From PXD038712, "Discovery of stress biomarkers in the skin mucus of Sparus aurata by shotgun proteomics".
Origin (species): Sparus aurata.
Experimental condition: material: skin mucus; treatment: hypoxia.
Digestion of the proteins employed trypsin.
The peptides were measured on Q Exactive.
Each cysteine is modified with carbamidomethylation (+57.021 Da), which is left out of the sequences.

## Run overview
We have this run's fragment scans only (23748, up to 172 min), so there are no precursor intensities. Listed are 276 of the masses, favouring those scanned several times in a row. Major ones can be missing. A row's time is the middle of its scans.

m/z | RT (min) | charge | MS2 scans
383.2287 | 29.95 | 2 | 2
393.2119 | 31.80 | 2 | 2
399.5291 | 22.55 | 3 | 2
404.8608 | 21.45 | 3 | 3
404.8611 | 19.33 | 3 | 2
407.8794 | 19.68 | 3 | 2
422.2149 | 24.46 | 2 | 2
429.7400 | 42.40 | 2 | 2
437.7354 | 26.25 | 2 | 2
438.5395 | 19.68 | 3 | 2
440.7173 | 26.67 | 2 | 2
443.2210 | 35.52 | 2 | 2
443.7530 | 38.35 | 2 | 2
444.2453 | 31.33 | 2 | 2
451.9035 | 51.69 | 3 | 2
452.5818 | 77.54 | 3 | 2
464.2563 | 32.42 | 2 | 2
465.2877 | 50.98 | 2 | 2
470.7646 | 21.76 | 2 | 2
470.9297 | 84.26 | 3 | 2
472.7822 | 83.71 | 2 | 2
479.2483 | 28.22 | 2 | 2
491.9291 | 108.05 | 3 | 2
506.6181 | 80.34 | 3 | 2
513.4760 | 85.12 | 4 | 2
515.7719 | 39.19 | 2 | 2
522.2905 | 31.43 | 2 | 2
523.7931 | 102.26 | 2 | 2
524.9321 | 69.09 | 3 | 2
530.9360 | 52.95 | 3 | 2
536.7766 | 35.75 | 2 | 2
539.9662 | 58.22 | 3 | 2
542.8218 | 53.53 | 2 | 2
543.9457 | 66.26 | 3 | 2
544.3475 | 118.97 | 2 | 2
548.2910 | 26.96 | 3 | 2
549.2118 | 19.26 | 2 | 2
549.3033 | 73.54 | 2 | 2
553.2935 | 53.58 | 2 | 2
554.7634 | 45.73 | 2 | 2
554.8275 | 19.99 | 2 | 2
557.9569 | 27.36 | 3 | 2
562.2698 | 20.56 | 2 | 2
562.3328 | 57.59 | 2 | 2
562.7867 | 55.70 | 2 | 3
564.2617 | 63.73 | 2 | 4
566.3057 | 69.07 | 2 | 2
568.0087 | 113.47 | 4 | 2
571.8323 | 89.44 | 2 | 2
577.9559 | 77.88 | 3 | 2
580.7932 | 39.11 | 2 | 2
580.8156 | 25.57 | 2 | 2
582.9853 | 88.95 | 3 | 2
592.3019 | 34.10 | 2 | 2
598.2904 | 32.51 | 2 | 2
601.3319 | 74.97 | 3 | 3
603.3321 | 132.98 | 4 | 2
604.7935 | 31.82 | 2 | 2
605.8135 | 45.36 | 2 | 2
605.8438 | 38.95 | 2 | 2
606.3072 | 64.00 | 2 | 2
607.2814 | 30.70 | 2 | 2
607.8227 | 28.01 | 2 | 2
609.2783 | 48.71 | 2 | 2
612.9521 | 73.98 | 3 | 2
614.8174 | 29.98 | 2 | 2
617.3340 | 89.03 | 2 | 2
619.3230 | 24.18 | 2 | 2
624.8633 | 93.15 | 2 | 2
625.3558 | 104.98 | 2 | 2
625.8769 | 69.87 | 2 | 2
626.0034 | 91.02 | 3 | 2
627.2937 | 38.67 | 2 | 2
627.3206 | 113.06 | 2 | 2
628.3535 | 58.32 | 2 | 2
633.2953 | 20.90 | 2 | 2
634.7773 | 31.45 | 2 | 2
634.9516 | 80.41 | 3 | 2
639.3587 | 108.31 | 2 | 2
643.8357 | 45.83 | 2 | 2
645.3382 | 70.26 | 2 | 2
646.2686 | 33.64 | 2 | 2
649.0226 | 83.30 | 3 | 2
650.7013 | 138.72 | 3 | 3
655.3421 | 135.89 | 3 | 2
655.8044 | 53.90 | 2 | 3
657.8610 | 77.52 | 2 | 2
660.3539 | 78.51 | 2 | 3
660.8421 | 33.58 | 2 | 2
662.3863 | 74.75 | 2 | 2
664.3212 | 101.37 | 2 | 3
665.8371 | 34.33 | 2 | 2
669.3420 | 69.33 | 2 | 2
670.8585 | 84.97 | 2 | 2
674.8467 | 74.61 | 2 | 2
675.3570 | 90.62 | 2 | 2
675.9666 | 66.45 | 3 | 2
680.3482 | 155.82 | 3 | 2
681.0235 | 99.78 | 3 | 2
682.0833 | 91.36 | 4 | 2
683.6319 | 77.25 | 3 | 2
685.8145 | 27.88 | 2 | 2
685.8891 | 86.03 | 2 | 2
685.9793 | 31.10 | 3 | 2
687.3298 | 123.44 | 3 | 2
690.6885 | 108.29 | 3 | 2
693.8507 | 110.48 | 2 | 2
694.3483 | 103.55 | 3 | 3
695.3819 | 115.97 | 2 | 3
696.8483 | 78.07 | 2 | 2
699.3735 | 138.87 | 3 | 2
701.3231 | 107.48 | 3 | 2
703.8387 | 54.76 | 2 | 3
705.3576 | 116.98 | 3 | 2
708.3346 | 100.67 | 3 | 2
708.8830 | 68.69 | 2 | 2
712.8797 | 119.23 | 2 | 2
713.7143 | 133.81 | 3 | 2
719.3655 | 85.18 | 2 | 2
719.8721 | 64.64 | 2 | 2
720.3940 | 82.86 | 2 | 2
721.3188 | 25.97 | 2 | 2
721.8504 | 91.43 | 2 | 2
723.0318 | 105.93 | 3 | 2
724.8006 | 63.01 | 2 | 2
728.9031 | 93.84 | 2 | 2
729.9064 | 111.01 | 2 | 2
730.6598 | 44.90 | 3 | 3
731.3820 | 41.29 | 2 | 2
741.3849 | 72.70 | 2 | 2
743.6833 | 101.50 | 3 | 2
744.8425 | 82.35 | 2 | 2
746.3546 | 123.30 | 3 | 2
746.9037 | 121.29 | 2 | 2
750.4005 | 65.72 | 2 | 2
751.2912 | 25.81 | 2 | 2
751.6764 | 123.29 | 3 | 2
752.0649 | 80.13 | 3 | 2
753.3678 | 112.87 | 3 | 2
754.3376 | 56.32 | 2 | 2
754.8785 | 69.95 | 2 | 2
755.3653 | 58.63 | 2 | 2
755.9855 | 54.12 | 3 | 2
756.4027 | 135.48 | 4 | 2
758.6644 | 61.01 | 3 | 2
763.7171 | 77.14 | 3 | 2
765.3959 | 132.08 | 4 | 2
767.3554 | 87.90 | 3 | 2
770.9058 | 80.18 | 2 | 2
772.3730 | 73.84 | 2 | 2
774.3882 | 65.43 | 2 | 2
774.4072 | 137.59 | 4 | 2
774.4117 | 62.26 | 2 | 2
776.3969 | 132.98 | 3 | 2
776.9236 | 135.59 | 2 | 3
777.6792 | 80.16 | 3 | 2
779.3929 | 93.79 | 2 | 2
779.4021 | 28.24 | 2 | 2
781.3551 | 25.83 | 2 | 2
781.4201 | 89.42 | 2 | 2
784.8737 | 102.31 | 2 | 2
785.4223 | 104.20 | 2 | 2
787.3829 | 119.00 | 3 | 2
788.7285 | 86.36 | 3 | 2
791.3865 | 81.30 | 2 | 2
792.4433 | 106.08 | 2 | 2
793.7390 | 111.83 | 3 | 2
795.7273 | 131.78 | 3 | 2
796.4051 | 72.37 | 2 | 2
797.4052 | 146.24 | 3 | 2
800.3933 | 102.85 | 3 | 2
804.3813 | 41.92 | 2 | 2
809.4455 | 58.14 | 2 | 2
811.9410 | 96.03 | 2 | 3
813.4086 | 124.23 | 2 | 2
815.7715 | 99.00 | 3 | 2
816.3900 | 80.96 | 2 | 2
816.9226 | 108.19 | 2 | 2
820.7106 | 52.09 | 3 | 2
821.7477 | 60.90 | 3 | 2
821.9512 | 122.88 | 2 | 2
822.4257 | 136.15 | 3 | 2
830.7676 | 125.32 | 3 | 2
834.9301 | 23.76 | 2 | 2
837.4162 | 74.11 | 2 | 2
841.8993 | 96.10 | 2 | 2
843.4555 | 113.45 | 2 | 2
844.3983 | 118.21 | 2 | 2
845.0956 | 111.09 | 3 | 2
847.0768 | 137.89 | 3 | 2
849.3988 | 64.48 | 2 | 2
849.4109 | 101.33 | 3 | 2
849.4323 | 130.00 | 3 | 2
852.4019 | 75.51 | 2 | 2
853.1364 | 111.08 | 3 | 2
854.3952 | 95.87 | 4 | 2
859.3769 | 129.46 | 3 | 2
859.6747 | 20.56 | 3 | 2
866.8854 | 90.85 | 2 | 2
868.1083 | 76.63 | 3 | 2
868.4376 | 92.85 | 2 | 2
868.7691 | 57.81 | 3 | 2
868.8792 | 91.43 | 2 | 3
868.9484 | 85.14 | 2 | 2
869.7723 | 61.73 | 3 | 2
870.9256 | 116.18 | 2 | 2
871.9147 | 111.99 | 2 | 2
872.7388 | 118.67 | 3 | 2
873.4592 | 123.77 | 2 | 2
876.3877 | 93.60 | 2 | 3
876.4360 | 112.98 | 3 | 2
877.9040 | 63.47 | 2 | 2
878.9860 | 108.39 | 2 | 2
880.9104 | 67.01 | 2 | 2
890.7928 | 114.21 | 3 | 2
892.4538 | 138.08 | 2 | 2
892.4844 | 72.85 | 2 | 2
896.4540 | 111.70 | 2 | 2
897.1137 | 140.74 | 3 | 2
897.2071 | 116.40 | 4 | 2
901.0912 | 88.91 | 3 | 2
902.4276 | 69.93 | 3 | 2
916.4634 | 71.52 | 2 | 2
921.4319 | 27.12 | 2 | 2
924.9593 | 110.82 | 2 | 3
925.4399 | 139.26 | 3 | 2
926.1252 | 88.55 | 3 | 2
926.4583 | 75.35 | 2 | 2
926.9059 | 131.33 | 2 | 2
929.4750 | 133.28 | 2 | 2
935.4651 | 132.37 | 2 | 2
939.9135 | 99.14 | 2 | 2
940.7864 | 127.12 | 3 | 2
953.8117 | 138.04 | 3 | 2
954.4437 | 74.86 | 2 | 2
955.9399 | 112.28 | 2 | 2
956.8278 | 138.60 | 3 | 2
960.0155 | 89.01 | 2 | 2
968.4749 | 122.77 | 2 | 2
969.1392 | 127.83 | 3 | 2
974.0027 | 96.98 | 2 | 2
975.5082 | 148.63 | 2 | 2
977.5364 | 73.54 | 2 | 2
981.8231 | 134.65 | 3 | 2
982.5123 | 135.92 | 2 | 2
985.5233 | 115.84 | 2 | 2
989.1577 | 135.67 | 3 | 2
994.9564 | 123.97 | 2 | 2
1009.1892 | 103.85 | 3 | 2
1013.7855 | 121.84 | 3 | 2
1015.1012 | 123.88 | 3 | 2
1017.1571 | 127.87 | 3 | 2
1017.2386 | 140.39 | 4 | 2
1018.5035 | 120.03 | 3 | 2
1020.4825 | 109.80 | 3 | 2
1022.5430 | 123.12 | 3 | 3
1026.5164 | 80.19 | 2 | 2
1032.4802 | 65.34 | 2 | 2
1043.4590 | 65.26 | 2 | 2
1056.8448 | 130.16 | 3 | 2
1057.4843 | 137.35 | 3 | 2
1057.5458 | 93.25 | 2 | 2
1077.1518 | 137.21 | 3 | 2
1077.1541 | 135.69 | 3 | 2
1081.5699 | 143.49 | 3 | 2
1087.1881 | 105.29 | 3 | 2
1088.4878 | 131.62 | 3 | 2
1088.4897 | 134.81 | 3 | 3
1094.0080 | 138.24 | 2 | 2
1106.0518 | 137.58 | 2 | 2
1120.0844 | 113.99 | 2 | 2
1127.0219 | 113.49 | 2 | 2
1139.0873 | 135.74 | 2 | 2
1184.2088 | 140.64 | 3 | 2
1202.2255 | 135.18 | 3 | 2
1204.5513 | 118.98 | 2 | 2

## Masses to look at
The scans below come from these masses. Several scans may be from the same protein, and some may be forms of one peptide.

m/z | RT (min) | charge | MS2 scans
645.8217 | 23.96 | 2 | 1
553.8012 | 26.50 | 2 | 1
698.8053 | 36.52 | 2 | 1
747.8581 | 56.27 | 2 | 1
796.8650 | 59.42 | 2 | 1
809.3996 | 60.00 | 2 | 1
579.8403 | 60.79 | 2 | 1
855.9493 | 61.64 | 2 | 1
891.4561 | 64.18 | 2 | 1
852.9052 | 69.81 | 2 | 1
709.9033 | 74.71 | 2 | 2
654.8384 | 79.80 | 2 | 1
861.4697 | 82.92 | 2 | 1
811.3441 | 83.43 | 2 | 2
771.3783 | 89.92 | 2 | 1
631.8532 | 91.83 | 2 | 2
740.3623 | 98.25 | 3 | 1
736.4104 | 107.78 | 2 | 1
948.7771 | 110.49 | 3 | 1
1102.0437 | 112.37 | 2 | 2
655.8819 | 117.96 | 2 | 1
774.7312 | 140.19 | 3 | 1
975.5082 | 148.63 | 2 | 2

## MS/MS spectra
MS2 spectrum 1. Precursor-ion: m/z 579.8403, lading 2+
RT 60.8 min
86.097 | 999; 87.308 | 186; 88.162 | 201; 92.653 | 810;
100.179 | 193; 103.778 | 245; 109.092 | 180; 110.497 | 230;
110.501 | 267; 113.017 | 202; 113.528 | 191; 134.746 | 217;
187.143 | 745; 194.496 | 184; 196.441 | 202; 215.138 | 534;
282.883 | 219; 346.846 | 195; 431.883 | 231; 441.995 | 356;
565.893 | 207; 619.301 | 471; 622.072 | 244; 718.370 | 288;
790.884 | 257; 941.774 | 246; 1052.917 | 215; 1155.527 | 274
Assigned peaks:
86.097  Imm-L/I
187.143  a2
215.138  b2
619.301  y7
718.370  y8
What it could be:
  TILLVGETGAGK 0.90
Source protein: Septin-type G domain-containing protein (A0A671WIY5)

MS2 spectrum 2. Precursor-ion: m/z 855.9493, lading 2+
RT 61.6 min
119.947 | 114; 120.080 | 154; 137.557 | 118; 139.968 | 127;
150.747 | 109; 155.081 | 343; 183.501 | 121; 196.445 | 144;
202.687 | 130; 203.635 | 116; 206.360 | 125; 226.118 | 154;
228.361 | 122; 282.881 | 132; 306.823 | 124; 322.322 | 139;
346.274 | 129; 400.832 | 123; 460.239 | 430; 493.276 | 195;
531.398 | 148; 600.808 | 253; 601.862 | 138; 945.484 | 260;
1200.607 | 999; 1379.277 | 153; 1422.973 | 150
Assigned peaks:
155.081  b2-H2O
226.118  b3-H2O
460.239  y4
493.276  b6-H2O
600.808  y12++
945.484  y9
1200.607  y12
What it could be:
  ATAGPLPSAPTSSLPSEK 0.60
  none of these 0.40
Source protein: Microtubule-associated protein futsch-like (LOC115570066, A0A671YP83), if the peptide is right

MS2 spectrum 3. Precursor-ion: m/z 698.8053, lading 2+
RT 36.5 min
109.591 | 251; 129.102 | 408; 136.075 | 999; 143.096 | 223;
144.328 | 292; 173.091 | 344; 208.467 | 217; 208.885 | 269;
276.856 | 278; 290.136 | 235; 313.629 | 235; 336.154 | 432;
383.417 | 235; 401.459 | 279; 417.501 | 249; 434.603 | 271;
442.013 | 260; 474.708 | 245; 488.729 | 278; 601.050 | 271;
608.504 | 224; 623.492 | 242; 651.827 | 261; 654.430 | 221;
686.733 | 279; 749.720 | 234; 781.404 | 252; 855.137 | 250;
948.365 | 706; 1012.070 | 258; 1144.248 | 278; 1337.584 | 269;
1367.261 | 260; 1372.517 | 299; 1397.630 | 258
Assigned peaks:
129.102  y1-H2O
136.075  Imm-Y
173.091  b2
336.154  b3
948.365  y8
What it could be:
  TAYLPDCEEGNK 0.90
Source protein: E3 ubiquitin-protein ligase (LOC115584388, A0A671XRB0)

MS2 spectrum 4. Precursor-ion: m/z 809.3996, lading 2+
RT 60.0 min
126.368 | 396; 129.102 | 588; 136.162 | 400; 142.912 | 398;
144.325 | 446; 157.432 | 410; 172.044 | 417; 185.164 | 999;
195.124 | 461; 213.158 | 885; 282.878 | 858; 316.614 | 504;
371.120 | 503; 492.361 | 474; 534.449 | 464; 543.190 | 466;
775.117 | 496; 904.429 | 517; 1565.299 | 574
Assigned peaks:
129.102  y1-H2O
185.164  a2
213.158  b2
904.429  y8
What it could be:
  LVEGSDLLNEQDSAK 0.60
  none of these 0.40
Source protein: MAP7 domain containing 3 (map7d3, A0A671UYD9), if the peptide is right

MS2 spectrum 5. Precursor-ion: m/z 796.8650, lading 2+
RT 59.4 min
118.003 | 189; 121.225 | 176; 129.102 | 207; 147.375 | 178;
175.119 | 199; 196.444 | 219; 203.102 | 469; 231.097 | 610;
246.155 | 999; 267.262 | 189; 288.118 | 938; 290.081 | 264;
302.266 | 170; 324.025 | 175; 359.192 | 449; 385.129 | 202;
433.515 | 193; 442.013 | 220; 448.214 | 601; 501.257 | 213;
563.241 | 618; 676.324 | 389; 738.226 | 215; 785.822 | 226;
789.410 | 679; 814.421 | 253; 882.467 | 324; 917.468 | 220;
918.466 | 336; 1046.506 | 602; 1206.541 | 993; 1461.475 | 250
Assigned peaks:
175.119  y1
203.102  a2
231.097  b2
246.155  y2
288.118  b3
290.081  int(CE)
448.214  y4
563.241  y5
676.324  y6
789.410  y7
917.468  y8
1046.506  y9
1206.541  y10
What it could be:
  TEGVCEQLIDSDAR 0.99
Source protein: Annexin (ANXA1, A0A671W6F6)

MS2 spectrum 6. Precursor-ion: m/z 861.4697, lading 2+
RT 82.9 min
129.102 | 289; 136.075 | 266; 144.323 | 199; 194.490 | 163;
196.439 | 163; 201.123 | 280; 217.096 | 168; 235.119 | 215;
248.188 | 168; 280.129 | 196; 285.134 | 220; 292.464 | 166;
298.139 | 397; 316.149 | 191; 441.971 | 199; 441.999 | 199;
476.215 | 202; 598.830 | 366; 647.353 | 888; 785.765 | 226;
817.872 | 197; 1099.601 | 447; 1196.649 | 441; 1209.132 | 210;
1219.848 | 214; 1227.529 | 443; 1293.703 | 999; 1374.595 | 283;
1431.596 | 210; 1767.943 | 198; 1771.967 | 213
Assigned peaks:
129.102  y1-H2O
201.123  a2
298.139  b3-H2O
316.149  b3
598.830  y11++
647.353  y12++
1099.601  y10
1196.649  y11
1293.703  y12
What it could be:
  EVSLPPPTEVSLTQPK 0.90
Source protein: Proteoglycan 4-like (LOC115566136, A0A671XEP0)

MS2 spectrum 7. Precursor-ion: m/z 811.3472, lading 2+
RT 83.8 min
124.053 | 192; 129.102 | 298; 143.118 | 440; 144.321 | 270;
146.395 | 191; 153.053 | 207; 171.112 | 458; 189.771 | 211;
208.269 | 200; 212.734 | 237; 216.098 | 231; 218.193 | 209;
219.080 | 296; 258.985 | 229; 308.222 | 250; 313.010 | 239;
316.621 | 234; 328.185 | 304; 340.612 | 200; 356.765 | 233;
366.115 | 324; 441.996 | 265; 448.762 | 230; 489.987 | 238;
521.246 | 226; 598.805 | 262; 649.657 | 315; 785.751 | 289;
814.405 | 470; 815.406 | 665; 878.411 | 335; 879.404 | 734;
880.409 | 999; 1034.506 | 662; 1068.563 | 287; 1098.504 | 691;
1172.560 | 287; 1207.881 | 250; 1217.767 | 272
Assigned peaks:
219.080  b2
366.115  b3
1034.506  y10-CH4SO
1098.504  y10
What it could be:
  MSM(ox)ASPSVGSMFM(ox)AR 0.30
  MSM(ox)ASPSVGSM(ox)FMAR 0.25
  none of these 0.45
The fragments leave the site open.
Source protein: Keratin 5 (LOC115584555, A0A671UA90) (or a close relative), if the peptide is right

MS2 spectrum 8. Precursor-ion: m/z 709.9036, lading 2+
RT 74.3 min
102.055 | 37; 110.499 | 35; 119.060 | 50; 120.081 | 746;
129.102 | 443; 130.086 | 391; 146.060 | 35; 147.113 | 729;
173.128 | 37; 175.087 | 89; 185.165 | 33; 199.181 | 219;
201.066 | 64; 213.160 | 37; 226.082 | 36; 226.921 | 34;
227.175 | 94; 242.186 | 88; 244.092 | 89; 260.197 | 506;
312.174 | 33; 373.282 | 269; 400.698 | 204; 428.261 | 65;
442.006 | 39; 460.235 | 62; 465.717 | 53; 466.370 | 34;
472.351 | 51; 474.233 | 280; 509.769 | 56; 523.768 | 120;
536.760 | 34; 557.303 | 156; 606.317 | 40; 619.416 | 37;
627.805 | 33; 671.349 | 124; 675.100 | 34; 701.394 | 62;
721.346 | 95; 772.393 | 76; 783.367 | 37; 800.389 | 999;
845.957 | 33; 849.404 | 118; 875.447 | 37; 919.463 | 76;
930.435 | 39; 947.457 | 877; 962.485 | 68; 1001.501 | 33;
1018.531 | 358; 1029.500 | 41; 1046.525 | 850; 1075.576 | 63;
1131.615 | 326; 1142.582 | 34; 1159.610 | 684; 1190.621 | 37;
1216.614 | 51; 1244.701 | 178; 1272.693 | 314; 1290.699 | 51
Assigned peaks:
102.055  Imm-E
120.081  Imm-F
129.102  y1-H2O
130.086  y1-NH3
147.113  y1
185.165  int(VL-CO)
199.181  int(LL-CO)
213.160  int(VL)
226.082  int(EN-H2O)
227.175  int(LL)
242.186  y2-H2O
244.092  int(EN)
260.197  y2
373.282  y3
400.698  b7++
428.261  b4
465.717  b8-NH3++
472.351  y4
474.233  b8++
523.768  b9++
557.303  b5
619.416  y5
671.349  b6
701.394  precursor-NH3++
772.393  a7
783.367  b7-NH3
800.389  b7
919.463  a8
930.435  b8-NH3
947.457  b8
1018.531  a9
1029.500  b9-NH3
1046.525  b9
1131.615  a10
1142.582  b10-NH3
1159.610  b10
1244.701  a11
1272.693  b11
What it could be:
  RATVENEFVLLK 0.99
Source protein: Keratin 5 (LOC115584555, A0A671UA90) (or a close relative)

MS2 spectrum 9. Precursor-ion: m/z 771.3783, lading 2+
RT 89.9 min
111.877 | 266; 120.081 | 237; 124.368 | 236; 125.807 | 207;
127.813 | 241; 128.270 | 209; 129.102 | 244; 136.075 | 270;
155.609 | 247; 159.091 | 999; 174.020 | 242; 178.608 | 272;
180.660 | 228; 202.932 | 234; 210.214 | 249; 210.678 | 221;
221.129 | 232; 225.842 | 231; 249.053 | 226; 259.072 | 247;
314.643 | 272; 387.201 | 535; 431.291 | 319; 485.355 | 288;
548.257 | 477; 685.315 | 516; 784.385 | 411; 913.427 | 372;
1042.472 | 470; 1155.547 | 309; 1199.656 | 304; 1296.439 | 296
Assigned peaks:
159.091  Imm-W
387.201  b3
548.257  y5
685.315  y6
784.385  y7
913.427  y8
1042.472  y9
1155.547  y10
What it could be:
  SLWLEEVHGMANR 0.99
Source protein: Aspartate aminotransferase (GOT2, A0A671UCE4)

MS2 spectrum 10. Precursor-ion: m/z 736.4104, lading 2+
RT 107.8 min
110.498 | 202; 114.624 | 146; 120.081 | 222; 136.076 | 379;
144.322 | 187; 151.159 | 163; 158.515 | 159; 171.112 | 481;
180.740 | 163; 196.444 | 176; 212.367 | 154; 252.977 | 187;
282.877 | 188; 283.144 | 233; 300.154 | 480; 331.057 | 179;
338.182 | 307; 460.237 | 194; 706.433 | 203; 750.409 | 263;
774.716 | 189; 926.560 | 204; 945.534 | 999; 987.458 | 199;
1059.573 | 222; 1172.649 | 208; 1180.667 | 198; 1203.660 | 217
Assigned peaks:
120.081  Imm-F
171.112  b2
300.154  b3
945.534  y9
1059.573  y10
1172.649  y11
What it could be:
  VAELNPGLAFVDVK 0.90
Source protein: Grainyhead-like transcription factor 1 (GRHL1, A0A671YQB3)

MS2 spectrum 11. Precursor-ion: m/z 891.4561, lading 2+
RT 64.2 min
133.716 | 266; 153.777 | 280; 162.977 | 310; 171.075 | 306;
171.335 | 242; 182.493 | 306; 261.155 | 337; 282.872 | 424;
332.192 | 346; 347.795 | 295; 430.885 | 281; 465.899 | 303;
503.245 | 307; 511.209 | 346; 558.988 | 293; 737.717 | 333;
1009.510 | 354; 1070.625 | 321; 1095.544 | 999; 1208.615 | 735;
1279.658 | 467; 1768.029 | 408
Assigned peaks:
171.075  b2-H2O
261.155  y3
332.192  y4
503.245  b5
1095.544  y11
1208.615  y12
1279.658  y13
What it could be:
  STSNLAISGSQQYLAGGK 0.90
Source protein: Extended synaptotagmin 2 (ESYT2, A0A671Z2Z0)

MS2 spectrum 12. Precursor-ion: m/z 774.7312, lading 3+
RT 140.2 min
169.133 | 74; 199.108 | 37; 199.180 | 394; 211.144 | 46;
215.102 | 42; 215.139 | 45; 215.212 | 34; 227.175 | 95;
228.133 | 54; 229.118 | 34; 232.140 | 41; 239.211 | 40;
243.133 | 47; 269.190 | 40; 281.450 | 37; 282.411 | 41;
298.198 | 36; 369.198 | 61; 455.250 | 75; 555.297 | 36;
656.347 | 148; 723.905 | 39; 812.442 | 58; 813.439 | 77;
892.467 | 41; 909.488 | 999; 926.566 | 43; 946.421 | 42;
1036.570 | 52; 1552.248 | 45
Assigned peaks:
199.180  a2
211.144  int(LP)
215.102  int(DV)
215.139  int(IE-CO)
227.175  b2
228.133  int(LN)
229.118  int(VE)
232.140  y2
243.133  int(IE)
369.198  y3
455.250  y9++
555.297  y5
656.347  y6
812.442  y8
892.467  y9-NH3
909.488  y9
What it could be:
  LIEDVEEMLNNLPGVTSVHGR 0.90
Source protein: 26S proteasome non-ATPase regulatory subunit 13 (PSMD13, A0A671WLZ0)

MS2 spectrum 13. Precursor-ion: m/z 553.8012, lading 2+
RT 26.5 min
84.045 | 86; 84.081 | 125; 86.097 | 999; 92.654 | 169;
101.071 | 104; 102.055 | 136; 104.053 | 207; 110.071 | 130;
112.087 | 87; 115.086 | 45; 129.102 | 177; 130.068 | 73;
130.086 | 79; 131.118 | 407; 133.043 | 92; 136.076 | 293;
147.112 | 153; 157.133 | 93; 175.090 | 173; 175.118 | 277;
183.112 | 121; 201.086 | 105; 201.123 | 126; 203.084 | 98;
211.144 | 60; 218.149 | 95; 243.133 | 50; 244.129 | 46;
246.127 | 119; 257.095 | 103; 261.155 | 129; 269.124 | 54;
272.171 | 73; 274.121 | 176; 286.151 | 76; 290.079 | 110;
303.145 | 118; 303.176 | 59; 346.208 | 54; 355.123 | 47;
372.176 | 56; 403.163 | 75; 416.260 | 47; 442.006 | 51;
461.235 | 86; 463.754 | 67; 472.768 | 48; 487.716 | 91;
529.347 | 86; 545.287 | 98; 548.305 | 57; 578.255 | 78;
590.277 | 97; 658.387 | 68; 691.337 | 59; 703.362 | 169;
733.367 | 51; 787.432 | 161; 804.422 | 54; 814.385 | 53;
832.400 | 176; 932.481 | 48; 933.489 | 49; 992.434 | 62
Assigned peaks:
84.045  Imm-E-H2O
86.097  Imm-L/I
101.071  Imm-Q
102.055  Imm-E
112.087  Imm-R-NH3
136.076  Imm-Y
175.118  y1
286.151  y2-NH3
303.145  b2-NH3
303.176  y2
372.176  int(EEL)
416.260  y3
463.754  y7-NH3++
529.347  y4
545.287  precursor-NH3++
578.255  b4
658.387  y5
691.337  b5
787.432  y6
804.422  b6
932.481  b7
933.489  b7 isotope
What it could be:
  YREELIQR 0.99
Source protein: PYD and CARD domain containing (LOC115567534, A0A671Y652)
Likely co-fragmented peptide: LCELEDQAK [z=2] - y1 147.112, y2 218.149, b2 274.121, y3 346.208, b3 403.163, y4 461.235, y5 590.277, y6 703.362, y7 832.400, y8 992.434

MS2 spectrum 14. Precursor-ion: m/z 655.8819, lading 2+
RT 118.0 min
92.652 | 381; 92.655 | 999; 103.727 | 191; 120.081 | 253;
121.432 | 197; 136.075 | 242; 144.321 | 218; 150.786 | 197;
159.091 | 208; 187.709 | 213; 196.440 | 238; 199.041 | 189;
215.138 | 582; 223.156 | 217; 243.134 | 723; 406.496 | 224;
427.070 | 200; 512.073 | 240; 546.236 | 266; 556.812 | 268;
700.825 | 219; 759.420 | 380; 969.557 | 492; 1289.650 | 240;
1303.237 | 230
Assigned peaks:
215.138  a2
243.134  b2
759.420  y6
969.557  y8
What it could be:
  ELVPLQELIEK 0.90
Source protein: MOB kinase activator 1Bb (LOC115592627, A0A671VEH1)

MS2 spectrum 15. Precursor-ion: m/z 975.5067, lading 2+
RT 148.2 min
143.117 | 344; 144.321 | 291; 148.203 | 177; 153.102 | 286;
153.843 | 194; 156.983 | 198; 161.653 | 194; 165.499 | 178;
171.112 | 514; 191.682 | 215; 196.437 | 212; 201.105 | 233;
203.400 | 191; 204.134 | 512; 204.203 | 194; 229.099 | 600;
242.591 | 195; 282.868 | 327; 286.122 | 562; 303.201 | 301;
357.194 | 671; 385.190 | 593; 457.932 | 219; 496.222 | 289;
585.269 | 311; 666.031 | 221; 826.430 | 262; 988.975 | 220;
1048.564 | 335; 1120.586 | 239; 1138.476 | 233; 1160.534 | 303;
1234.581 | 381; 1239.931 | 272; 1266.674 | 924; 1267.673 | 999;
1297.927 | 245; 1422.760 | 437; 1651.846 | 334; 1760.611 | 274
Assigned peaks:
143.117  a2
153.102  b2-H2O
171.112  b2
204.134  y2
286.122  int(PMG)
303.201  y3
385.190  int(PMGV)
585.269  b6
1048.564  y9
1266.674  y11
1267.673  y11 isotope
1422.760  y13
What it could be:
  VAEPMGVFAEDIFQLVGK 0.90
Source protein: N-acetylneuraminate-9-phosphate synthase (NANS, A0A671UX62)

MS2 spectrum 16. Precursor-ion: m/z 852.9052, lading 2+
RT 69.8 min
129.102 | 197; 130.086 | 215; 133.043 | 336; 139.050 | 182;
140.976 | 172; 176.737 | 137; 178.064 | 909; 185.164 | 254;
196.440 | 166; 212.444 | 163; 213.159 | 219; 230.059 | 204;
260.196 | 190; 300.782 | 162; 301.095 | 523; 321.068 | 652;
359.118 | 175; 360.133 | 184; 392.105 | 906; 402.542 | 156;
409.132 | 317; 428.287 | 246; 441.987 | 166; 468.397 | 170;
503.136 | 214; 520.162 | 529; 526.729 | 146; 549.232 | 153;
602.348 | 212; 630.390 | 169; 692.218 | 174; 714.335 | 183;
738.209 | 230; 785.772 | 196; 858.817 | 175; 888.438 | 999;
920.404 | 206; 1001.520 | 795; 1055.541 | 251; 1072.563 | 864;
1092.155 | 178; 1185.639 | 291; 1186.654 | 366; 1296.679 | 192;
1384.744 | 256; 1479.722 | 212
Assigned peaks:
129.102  y1-H2O
130.086  y1-NH3
133.043  a1
185.164  int(VL-CO)
213.159  int(VL)
260.196  y2
321.068  b2
359.118  int(DNE)
360.133  int(CAQ)
392.105  b3
503.136  b4-NH3
520.162  b4
602.348  y5
888.438  y8
1001.520  y9
1055.541  y10-NH3
1072.563  y10
1185.639  y11
1296.679  y12-NH3
1384.744  y13
What it could be:
  CCAQLALGNDNEVLK 0.99
Source protein: Aspartate aminotransferase (GOT2, A0A671UCE4)

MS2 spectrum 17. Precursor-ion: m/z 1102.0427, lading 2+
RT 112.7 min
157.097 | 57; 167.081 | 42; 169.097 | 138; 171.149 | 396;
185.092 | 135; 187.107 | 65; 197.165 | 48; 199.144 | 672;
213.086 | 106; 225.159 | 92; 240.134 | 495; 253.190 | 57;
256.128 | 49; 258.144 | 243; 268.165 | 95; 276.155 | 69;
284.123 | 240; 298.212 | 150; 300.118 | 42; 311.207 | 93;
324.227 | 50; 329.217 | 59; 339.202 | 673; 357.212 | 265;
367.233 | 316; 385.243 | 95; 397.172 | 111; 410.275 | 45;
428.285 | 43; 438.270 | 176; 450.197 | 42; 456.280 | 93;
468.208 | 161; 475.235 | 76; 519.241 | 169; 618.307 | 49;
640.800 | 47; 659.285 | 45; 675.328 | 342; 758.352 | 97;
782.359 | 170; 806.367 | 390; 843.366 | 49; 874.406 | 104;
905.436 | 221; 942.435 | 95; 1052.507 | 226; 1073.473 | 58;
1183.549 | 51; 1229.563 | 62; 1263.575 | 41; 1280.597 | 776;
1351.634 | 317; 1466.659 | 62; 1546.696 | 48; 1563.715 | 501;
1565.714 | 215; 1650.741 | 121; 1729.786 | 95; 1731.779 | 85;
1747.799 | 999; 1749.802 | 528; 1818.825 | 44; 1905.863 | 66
Assigned peaks:
157.097  int(GV)
167.081  int(PS-H2O)
169.097  int(AP)
171.149  a2
185.092  int(PS)
187.107  int(VS)
199.144  b2
213.086  int(PD)
256.128  int(SAP)
258.144  y2-H2O
276.155  y2
284.123  int(PDA)
298.212  b3
300.118  int(SPD)
357.212  int(VVSA)
367.233  b4-H2O
385.243  b4
397.172  int(PSPD)
428.285  a5
438.270  b5-H2O
456.280  b5
468.208  int(PSPDA)
475.235  int(PMFV)
519.241  y4
618.307  y5
640.800  y11++
659.285  int(PDAPMF)
675.328  y6
782.359  y14++
806.367  y7
874.406  y16++
905.436  y8
1052.507  y9
1183.549  y10
1263.575  y11-NH3
1280.597  y11
1351.634  y12
1466.659  y13
1546.696  y14-NH3
1563.715  y14
1650.741  y15
1729.786  y16-H2O
1747.799  y16
1818.825  y17
1905.863  y18
What it could be:
  VVVSAPSPDAPMFVMGVNEEK 0.99
Source protein: Glyceraldehyde-3-phosphate dehydrogenase (GAPDHS, A0A671WFH9)

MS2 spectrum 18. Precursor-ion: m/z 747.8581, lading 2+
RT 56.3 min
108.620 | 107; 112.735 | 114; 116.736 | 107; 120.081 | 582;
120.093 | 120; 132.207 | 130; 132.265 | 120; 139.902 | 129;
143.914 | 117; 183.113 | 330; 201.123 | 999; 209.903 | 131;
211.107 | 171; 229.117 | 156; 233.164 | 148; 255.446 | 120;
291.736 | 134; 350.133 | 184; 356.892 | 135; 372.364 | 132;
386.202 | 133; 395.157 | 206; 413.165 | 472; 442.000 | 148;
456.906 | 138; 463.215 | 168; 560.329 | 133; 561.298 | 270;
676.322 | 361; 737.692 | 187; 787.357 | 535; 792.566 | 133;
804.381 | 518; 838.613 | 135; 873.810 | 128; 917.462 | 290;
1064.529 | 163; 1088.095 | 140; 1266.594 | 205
Assigned peaks:
120.081  Imm-F
201.123  a2
211.107  b2-H2O
229.117  b2
350.133  int(SDF)
386.202  y3-NH3
413.165  b4-H2O
463.215  int(SDFI)
561.298  y5
676.322  y6
787.357  y7-NH3
804.381  y7
917.462  y8
1064.529  y9
1266.594  y11
What it could be:
  EVSDFIQDSAQQK 0.99
Source protein: Sperm-associated antigen 7 homolog (SPAG7, A0A671YT78)

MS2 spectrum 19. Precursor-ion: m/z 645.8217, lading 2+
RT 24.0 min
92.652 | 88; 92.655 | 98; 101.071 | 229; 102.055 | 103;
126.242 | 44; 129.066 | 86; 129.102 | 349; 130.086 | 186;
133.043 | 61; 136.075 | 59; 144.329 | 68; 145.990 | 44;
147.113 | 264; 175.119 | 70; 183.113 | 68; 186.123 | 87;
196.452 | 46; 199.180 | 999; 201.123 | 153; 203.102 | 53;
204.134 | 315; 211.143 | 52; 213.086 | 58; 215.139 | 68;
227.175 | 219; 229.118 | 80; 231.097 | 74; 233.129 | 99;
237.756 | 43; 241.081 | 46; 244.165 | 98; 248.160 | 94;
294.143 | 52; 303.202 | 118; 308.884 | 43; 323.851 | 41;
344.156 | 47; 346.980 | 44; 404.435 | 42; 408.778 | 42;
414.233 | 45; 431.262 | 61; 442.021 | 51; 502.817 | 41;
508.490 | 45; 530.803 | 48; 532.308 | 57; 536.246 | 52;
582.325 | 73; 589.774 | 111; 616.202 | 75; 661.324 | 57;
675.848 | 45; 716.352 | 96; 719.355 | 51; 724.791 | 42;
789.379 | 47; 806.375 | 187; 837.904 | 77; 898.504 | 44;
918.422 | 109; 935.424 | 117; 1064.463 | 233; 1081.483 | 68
Assigned peaks:
101.071  Imm-Q
102.055  Imm-E
129.102  y1-H2O
130.086  y1-NH3
133.043  Imm-C(cam)
147.113  y1
186.123  y2-H2O
199.180  a2
204.134  y2
227.175  b2
303.202  y3
344.156  int(NTQ)
414.233  y4-NH3
431.262  y4
532.308  y5
806.375  y7
935.424  y8
1064.463  y9
What it could be:
  IIEECNTQVGK 0.99
Source protein: Rho guanine nucleotide exchange factor 15b (arhgef15b, A0A671VR00)

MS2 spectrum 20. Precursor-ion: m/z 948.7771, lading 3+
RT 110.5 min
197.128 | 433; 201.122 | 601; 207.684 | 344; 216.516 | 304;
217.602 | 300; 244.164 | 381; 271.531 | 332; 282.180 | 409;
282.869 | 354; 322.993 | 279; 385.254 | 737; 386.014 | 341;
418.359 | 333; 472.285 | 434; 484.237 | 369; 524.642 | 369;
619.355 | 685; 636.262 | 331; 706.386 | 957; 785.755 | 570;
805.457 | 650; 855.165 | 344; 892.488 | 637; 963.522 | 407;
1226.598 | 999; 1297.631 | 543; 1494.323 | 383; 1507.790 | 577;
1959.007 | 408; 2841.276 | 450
Assigned peaks:
385.254  y3
472.285  y4
619.355  y5
706.386  y6
805.457  y7
892.488  y8
963.522  y9
What it could be:
  QIDSPGYNADTSSLEDSTASVSFSPIR 0.90
Source protein: Proteoglycan 4-like (LOC115566136, A0A671XEP0)

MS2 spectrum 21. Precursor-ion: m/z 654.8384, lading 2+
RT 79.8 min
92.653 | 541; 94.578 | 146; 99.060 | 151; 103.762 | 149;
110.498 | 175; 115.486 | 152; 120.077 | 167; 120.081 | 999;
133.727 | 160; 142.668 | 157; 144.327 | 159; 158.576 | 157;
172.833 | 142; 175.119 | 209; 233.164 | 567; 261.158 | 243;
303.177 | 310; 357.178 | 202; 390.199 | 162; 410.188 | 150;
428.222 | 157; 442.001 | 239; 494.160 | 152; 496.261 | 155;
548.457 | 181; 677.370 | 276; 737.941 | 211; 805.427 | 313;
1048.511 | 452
Assigned peaks:
120.081  Imm-F
175.119  y1
233.164  a2
261.158  b2
303.177  y2
677.370  y5
805.427  y6
1048.511  y8
What it could be:
  IFNEQNFLQR 0.99
Source protein: VRK serine/threonine kinase 3 (vrk3, A0A671YKY3)

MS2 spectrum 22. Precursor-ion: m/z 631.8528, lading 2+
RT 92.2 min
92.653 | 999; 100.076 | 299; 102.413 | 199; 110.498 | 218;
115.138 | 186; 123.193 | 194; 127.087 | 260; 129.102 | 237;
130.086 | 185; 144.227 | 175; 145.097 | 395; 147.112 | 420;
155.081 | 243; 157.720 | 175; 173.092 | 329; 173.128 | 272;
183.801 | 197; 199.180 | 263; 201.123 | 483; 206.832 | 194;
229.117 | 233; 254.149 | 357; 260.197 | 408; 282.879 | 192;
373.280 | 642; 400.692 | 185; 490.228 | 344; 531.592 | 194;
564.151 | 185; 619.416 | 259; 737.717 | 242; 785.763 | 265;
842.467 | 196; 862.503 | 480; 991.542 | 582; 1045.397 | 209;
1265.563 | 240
Relative to scan 8, the neutral mass is about 156.10 Da lighter. The peaks in common include that scan's y1, y2, y3 and y5.
Assigned peaks:
129.102  y1-H2O
130.086  y1-NH3
145.097  a2
147.112  y1
155.081  b2-H2O
173.092  b2
254.149  b3-H2O
260.197  y2
373.280  y3
490.228  int(NEFV)
619.416  y5
862.503  y7
991.542  y8
What it could be:
  ATVENEFVLLK 0.99
Source protein: Keratin 5 (LOC115584555, A0A671UA90) (or a close relative)

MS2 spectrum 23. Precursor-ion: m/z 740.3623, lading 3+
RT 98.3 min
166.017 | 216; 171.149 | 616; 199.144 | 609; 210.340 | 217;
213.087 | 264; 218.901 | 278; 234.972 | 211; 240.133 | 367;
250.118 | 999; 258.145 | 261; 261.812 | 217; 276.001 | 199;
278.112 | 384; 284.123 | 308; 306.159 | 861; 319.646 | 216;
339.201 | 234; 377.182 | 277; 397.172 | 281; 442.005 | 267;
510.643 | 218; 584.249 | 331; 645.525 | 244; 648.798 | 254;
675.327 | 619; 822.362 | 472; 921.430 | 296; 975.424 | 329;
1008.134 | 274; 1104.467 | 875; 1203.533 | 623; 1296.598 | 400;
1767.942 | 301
Against scan 17, this peptide measures about 15.99 Da heavier. The peaks in common include that scan's b2 and y6. Shifted by that mass, divided by the ion's charge: scan 17's y7 to 822.362, y8 to 921.430, y11 to 1296.598, y11++ to 648.798.
Assigned peaks:
171.149  a2
199.144  b2
258.145  y2-H2O
284.123  int(PDA)
397.172  int(PSPD)
648.798  y11++
675.327  y6
822.362  y7
921.430  y8
1296.598  y11
What it could be:
  VVVSAPSPDAPMFVM(ox)GVNEEK 0.90
Source protein: Glyceraldehyde-3-phosphate dehydrogenase (GAPDHS, A0A671WFH9)

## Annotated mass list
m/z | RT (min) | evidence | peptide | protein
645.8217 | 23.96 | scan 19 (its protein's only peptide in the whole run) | IIEECNTQVGK | arhgef15b (rests on one peptide)
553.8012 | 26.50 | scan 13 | YREELIQR | PYD and CARD domain containing (A0A671Y652)
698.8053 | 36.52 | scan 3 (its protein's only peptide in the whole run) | TAYLPDCEEGNK | E3 ubiquitin-protein ligase (A0A671XRB0) (rests on one peptide)
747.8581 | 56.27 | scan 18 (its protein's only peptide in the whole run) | EVSDFIQDSAQQK | SPAG7 (rests on one peptide)
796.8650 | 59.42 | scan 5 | TEGVCEQLIDSDAR | ANXA1
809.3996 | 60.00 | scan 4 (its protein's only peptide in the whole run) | LVEGSDLLNEQDSAK (uncertain) | map7d3, if the peptide is right (rests on one peptide)
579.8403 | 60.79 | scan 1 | TILLVGETGAGK | Septin-type G domain-containing protein (A0A671WIY5)
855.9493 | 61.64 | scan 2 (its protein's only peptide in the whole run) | ATAGPLPSAPTSSLPSEK (uncertain) | Microtubule-associated protein futsch-like (A0A671YP83), if the peptide is right (rests on one peptide)
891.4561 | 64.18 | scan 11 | STSNLAISGSQQYLAGGK | ESYT2
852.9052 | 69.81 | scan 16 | CCAQLALGNDNEVLK | GOT2
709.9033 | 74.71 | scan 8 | RATVENEFVLLK | Keratin 5 (A0A671UA90) (or a close relative)
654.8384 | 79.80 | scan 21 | IFNEQNFLQR | vrk3
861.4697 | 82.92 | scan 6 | EVSLPPPTEVSLTQPK | Proteoglycan 4-like (A0A671XEP0)
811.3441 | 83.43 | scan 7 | MSM(ox)ASPSVGSMFM(ox)AR (only a guess) | Keratin 5 (A0A671UA90) (or a close relative), if the peptide is right
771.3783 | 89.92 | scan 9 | SLWLEEVHGMANR | GOT2
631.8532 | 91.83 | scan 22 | ATVENEFVLLK | Keratin 5 (A0A671UA90) (or a close relative)
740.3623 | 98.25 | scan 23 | VVVSAPSPDAPMFVM(ox)GVNEEK | GAPDHS
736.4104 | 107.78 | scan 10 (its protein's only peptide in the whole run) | VAELNPGLAFVDVK | GRHL1 (rests on one peptide)
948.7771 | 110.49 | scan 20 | QIDSPGYNADTSSLEDSTASVSFSPIR | Proteoglycan 4-like (A0A671XEP0)
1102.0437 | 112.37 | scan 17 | VVVSAPSPDAPMFVMGVNEEK | GAPDHS
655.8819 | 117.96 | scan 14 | ELVPLQELIEK | MOB kinase activator 1Bb (A0A671VEH1)
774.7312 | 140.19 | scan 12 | LIEDVEEMLNNLPGVTSVHGR | PSMD13
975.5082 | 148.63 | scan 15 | VAEPMGVFAEDIFQLVGK | NANS

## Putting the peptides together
- Scans 6 and 20: 2 peptides of Proteoglycan 4-like (LOC115566136, A0A671XEP0). These scans cover residues 582-608 and 1097-1112 of its 1717 residues.
- Scans 8 and 22: 2 peptides of Keratin 5 (LOC115584555, A0A671UA90). These scans cover residues 253-264 of its 561 residues. Scan 7 may belong here too.
- Scans 9 and 16: 2 peptides of Aspartate aminotransferase (GOT2, A0A671UCE4). These scans cover residues 106-120 and 336-348 of its 428 residues.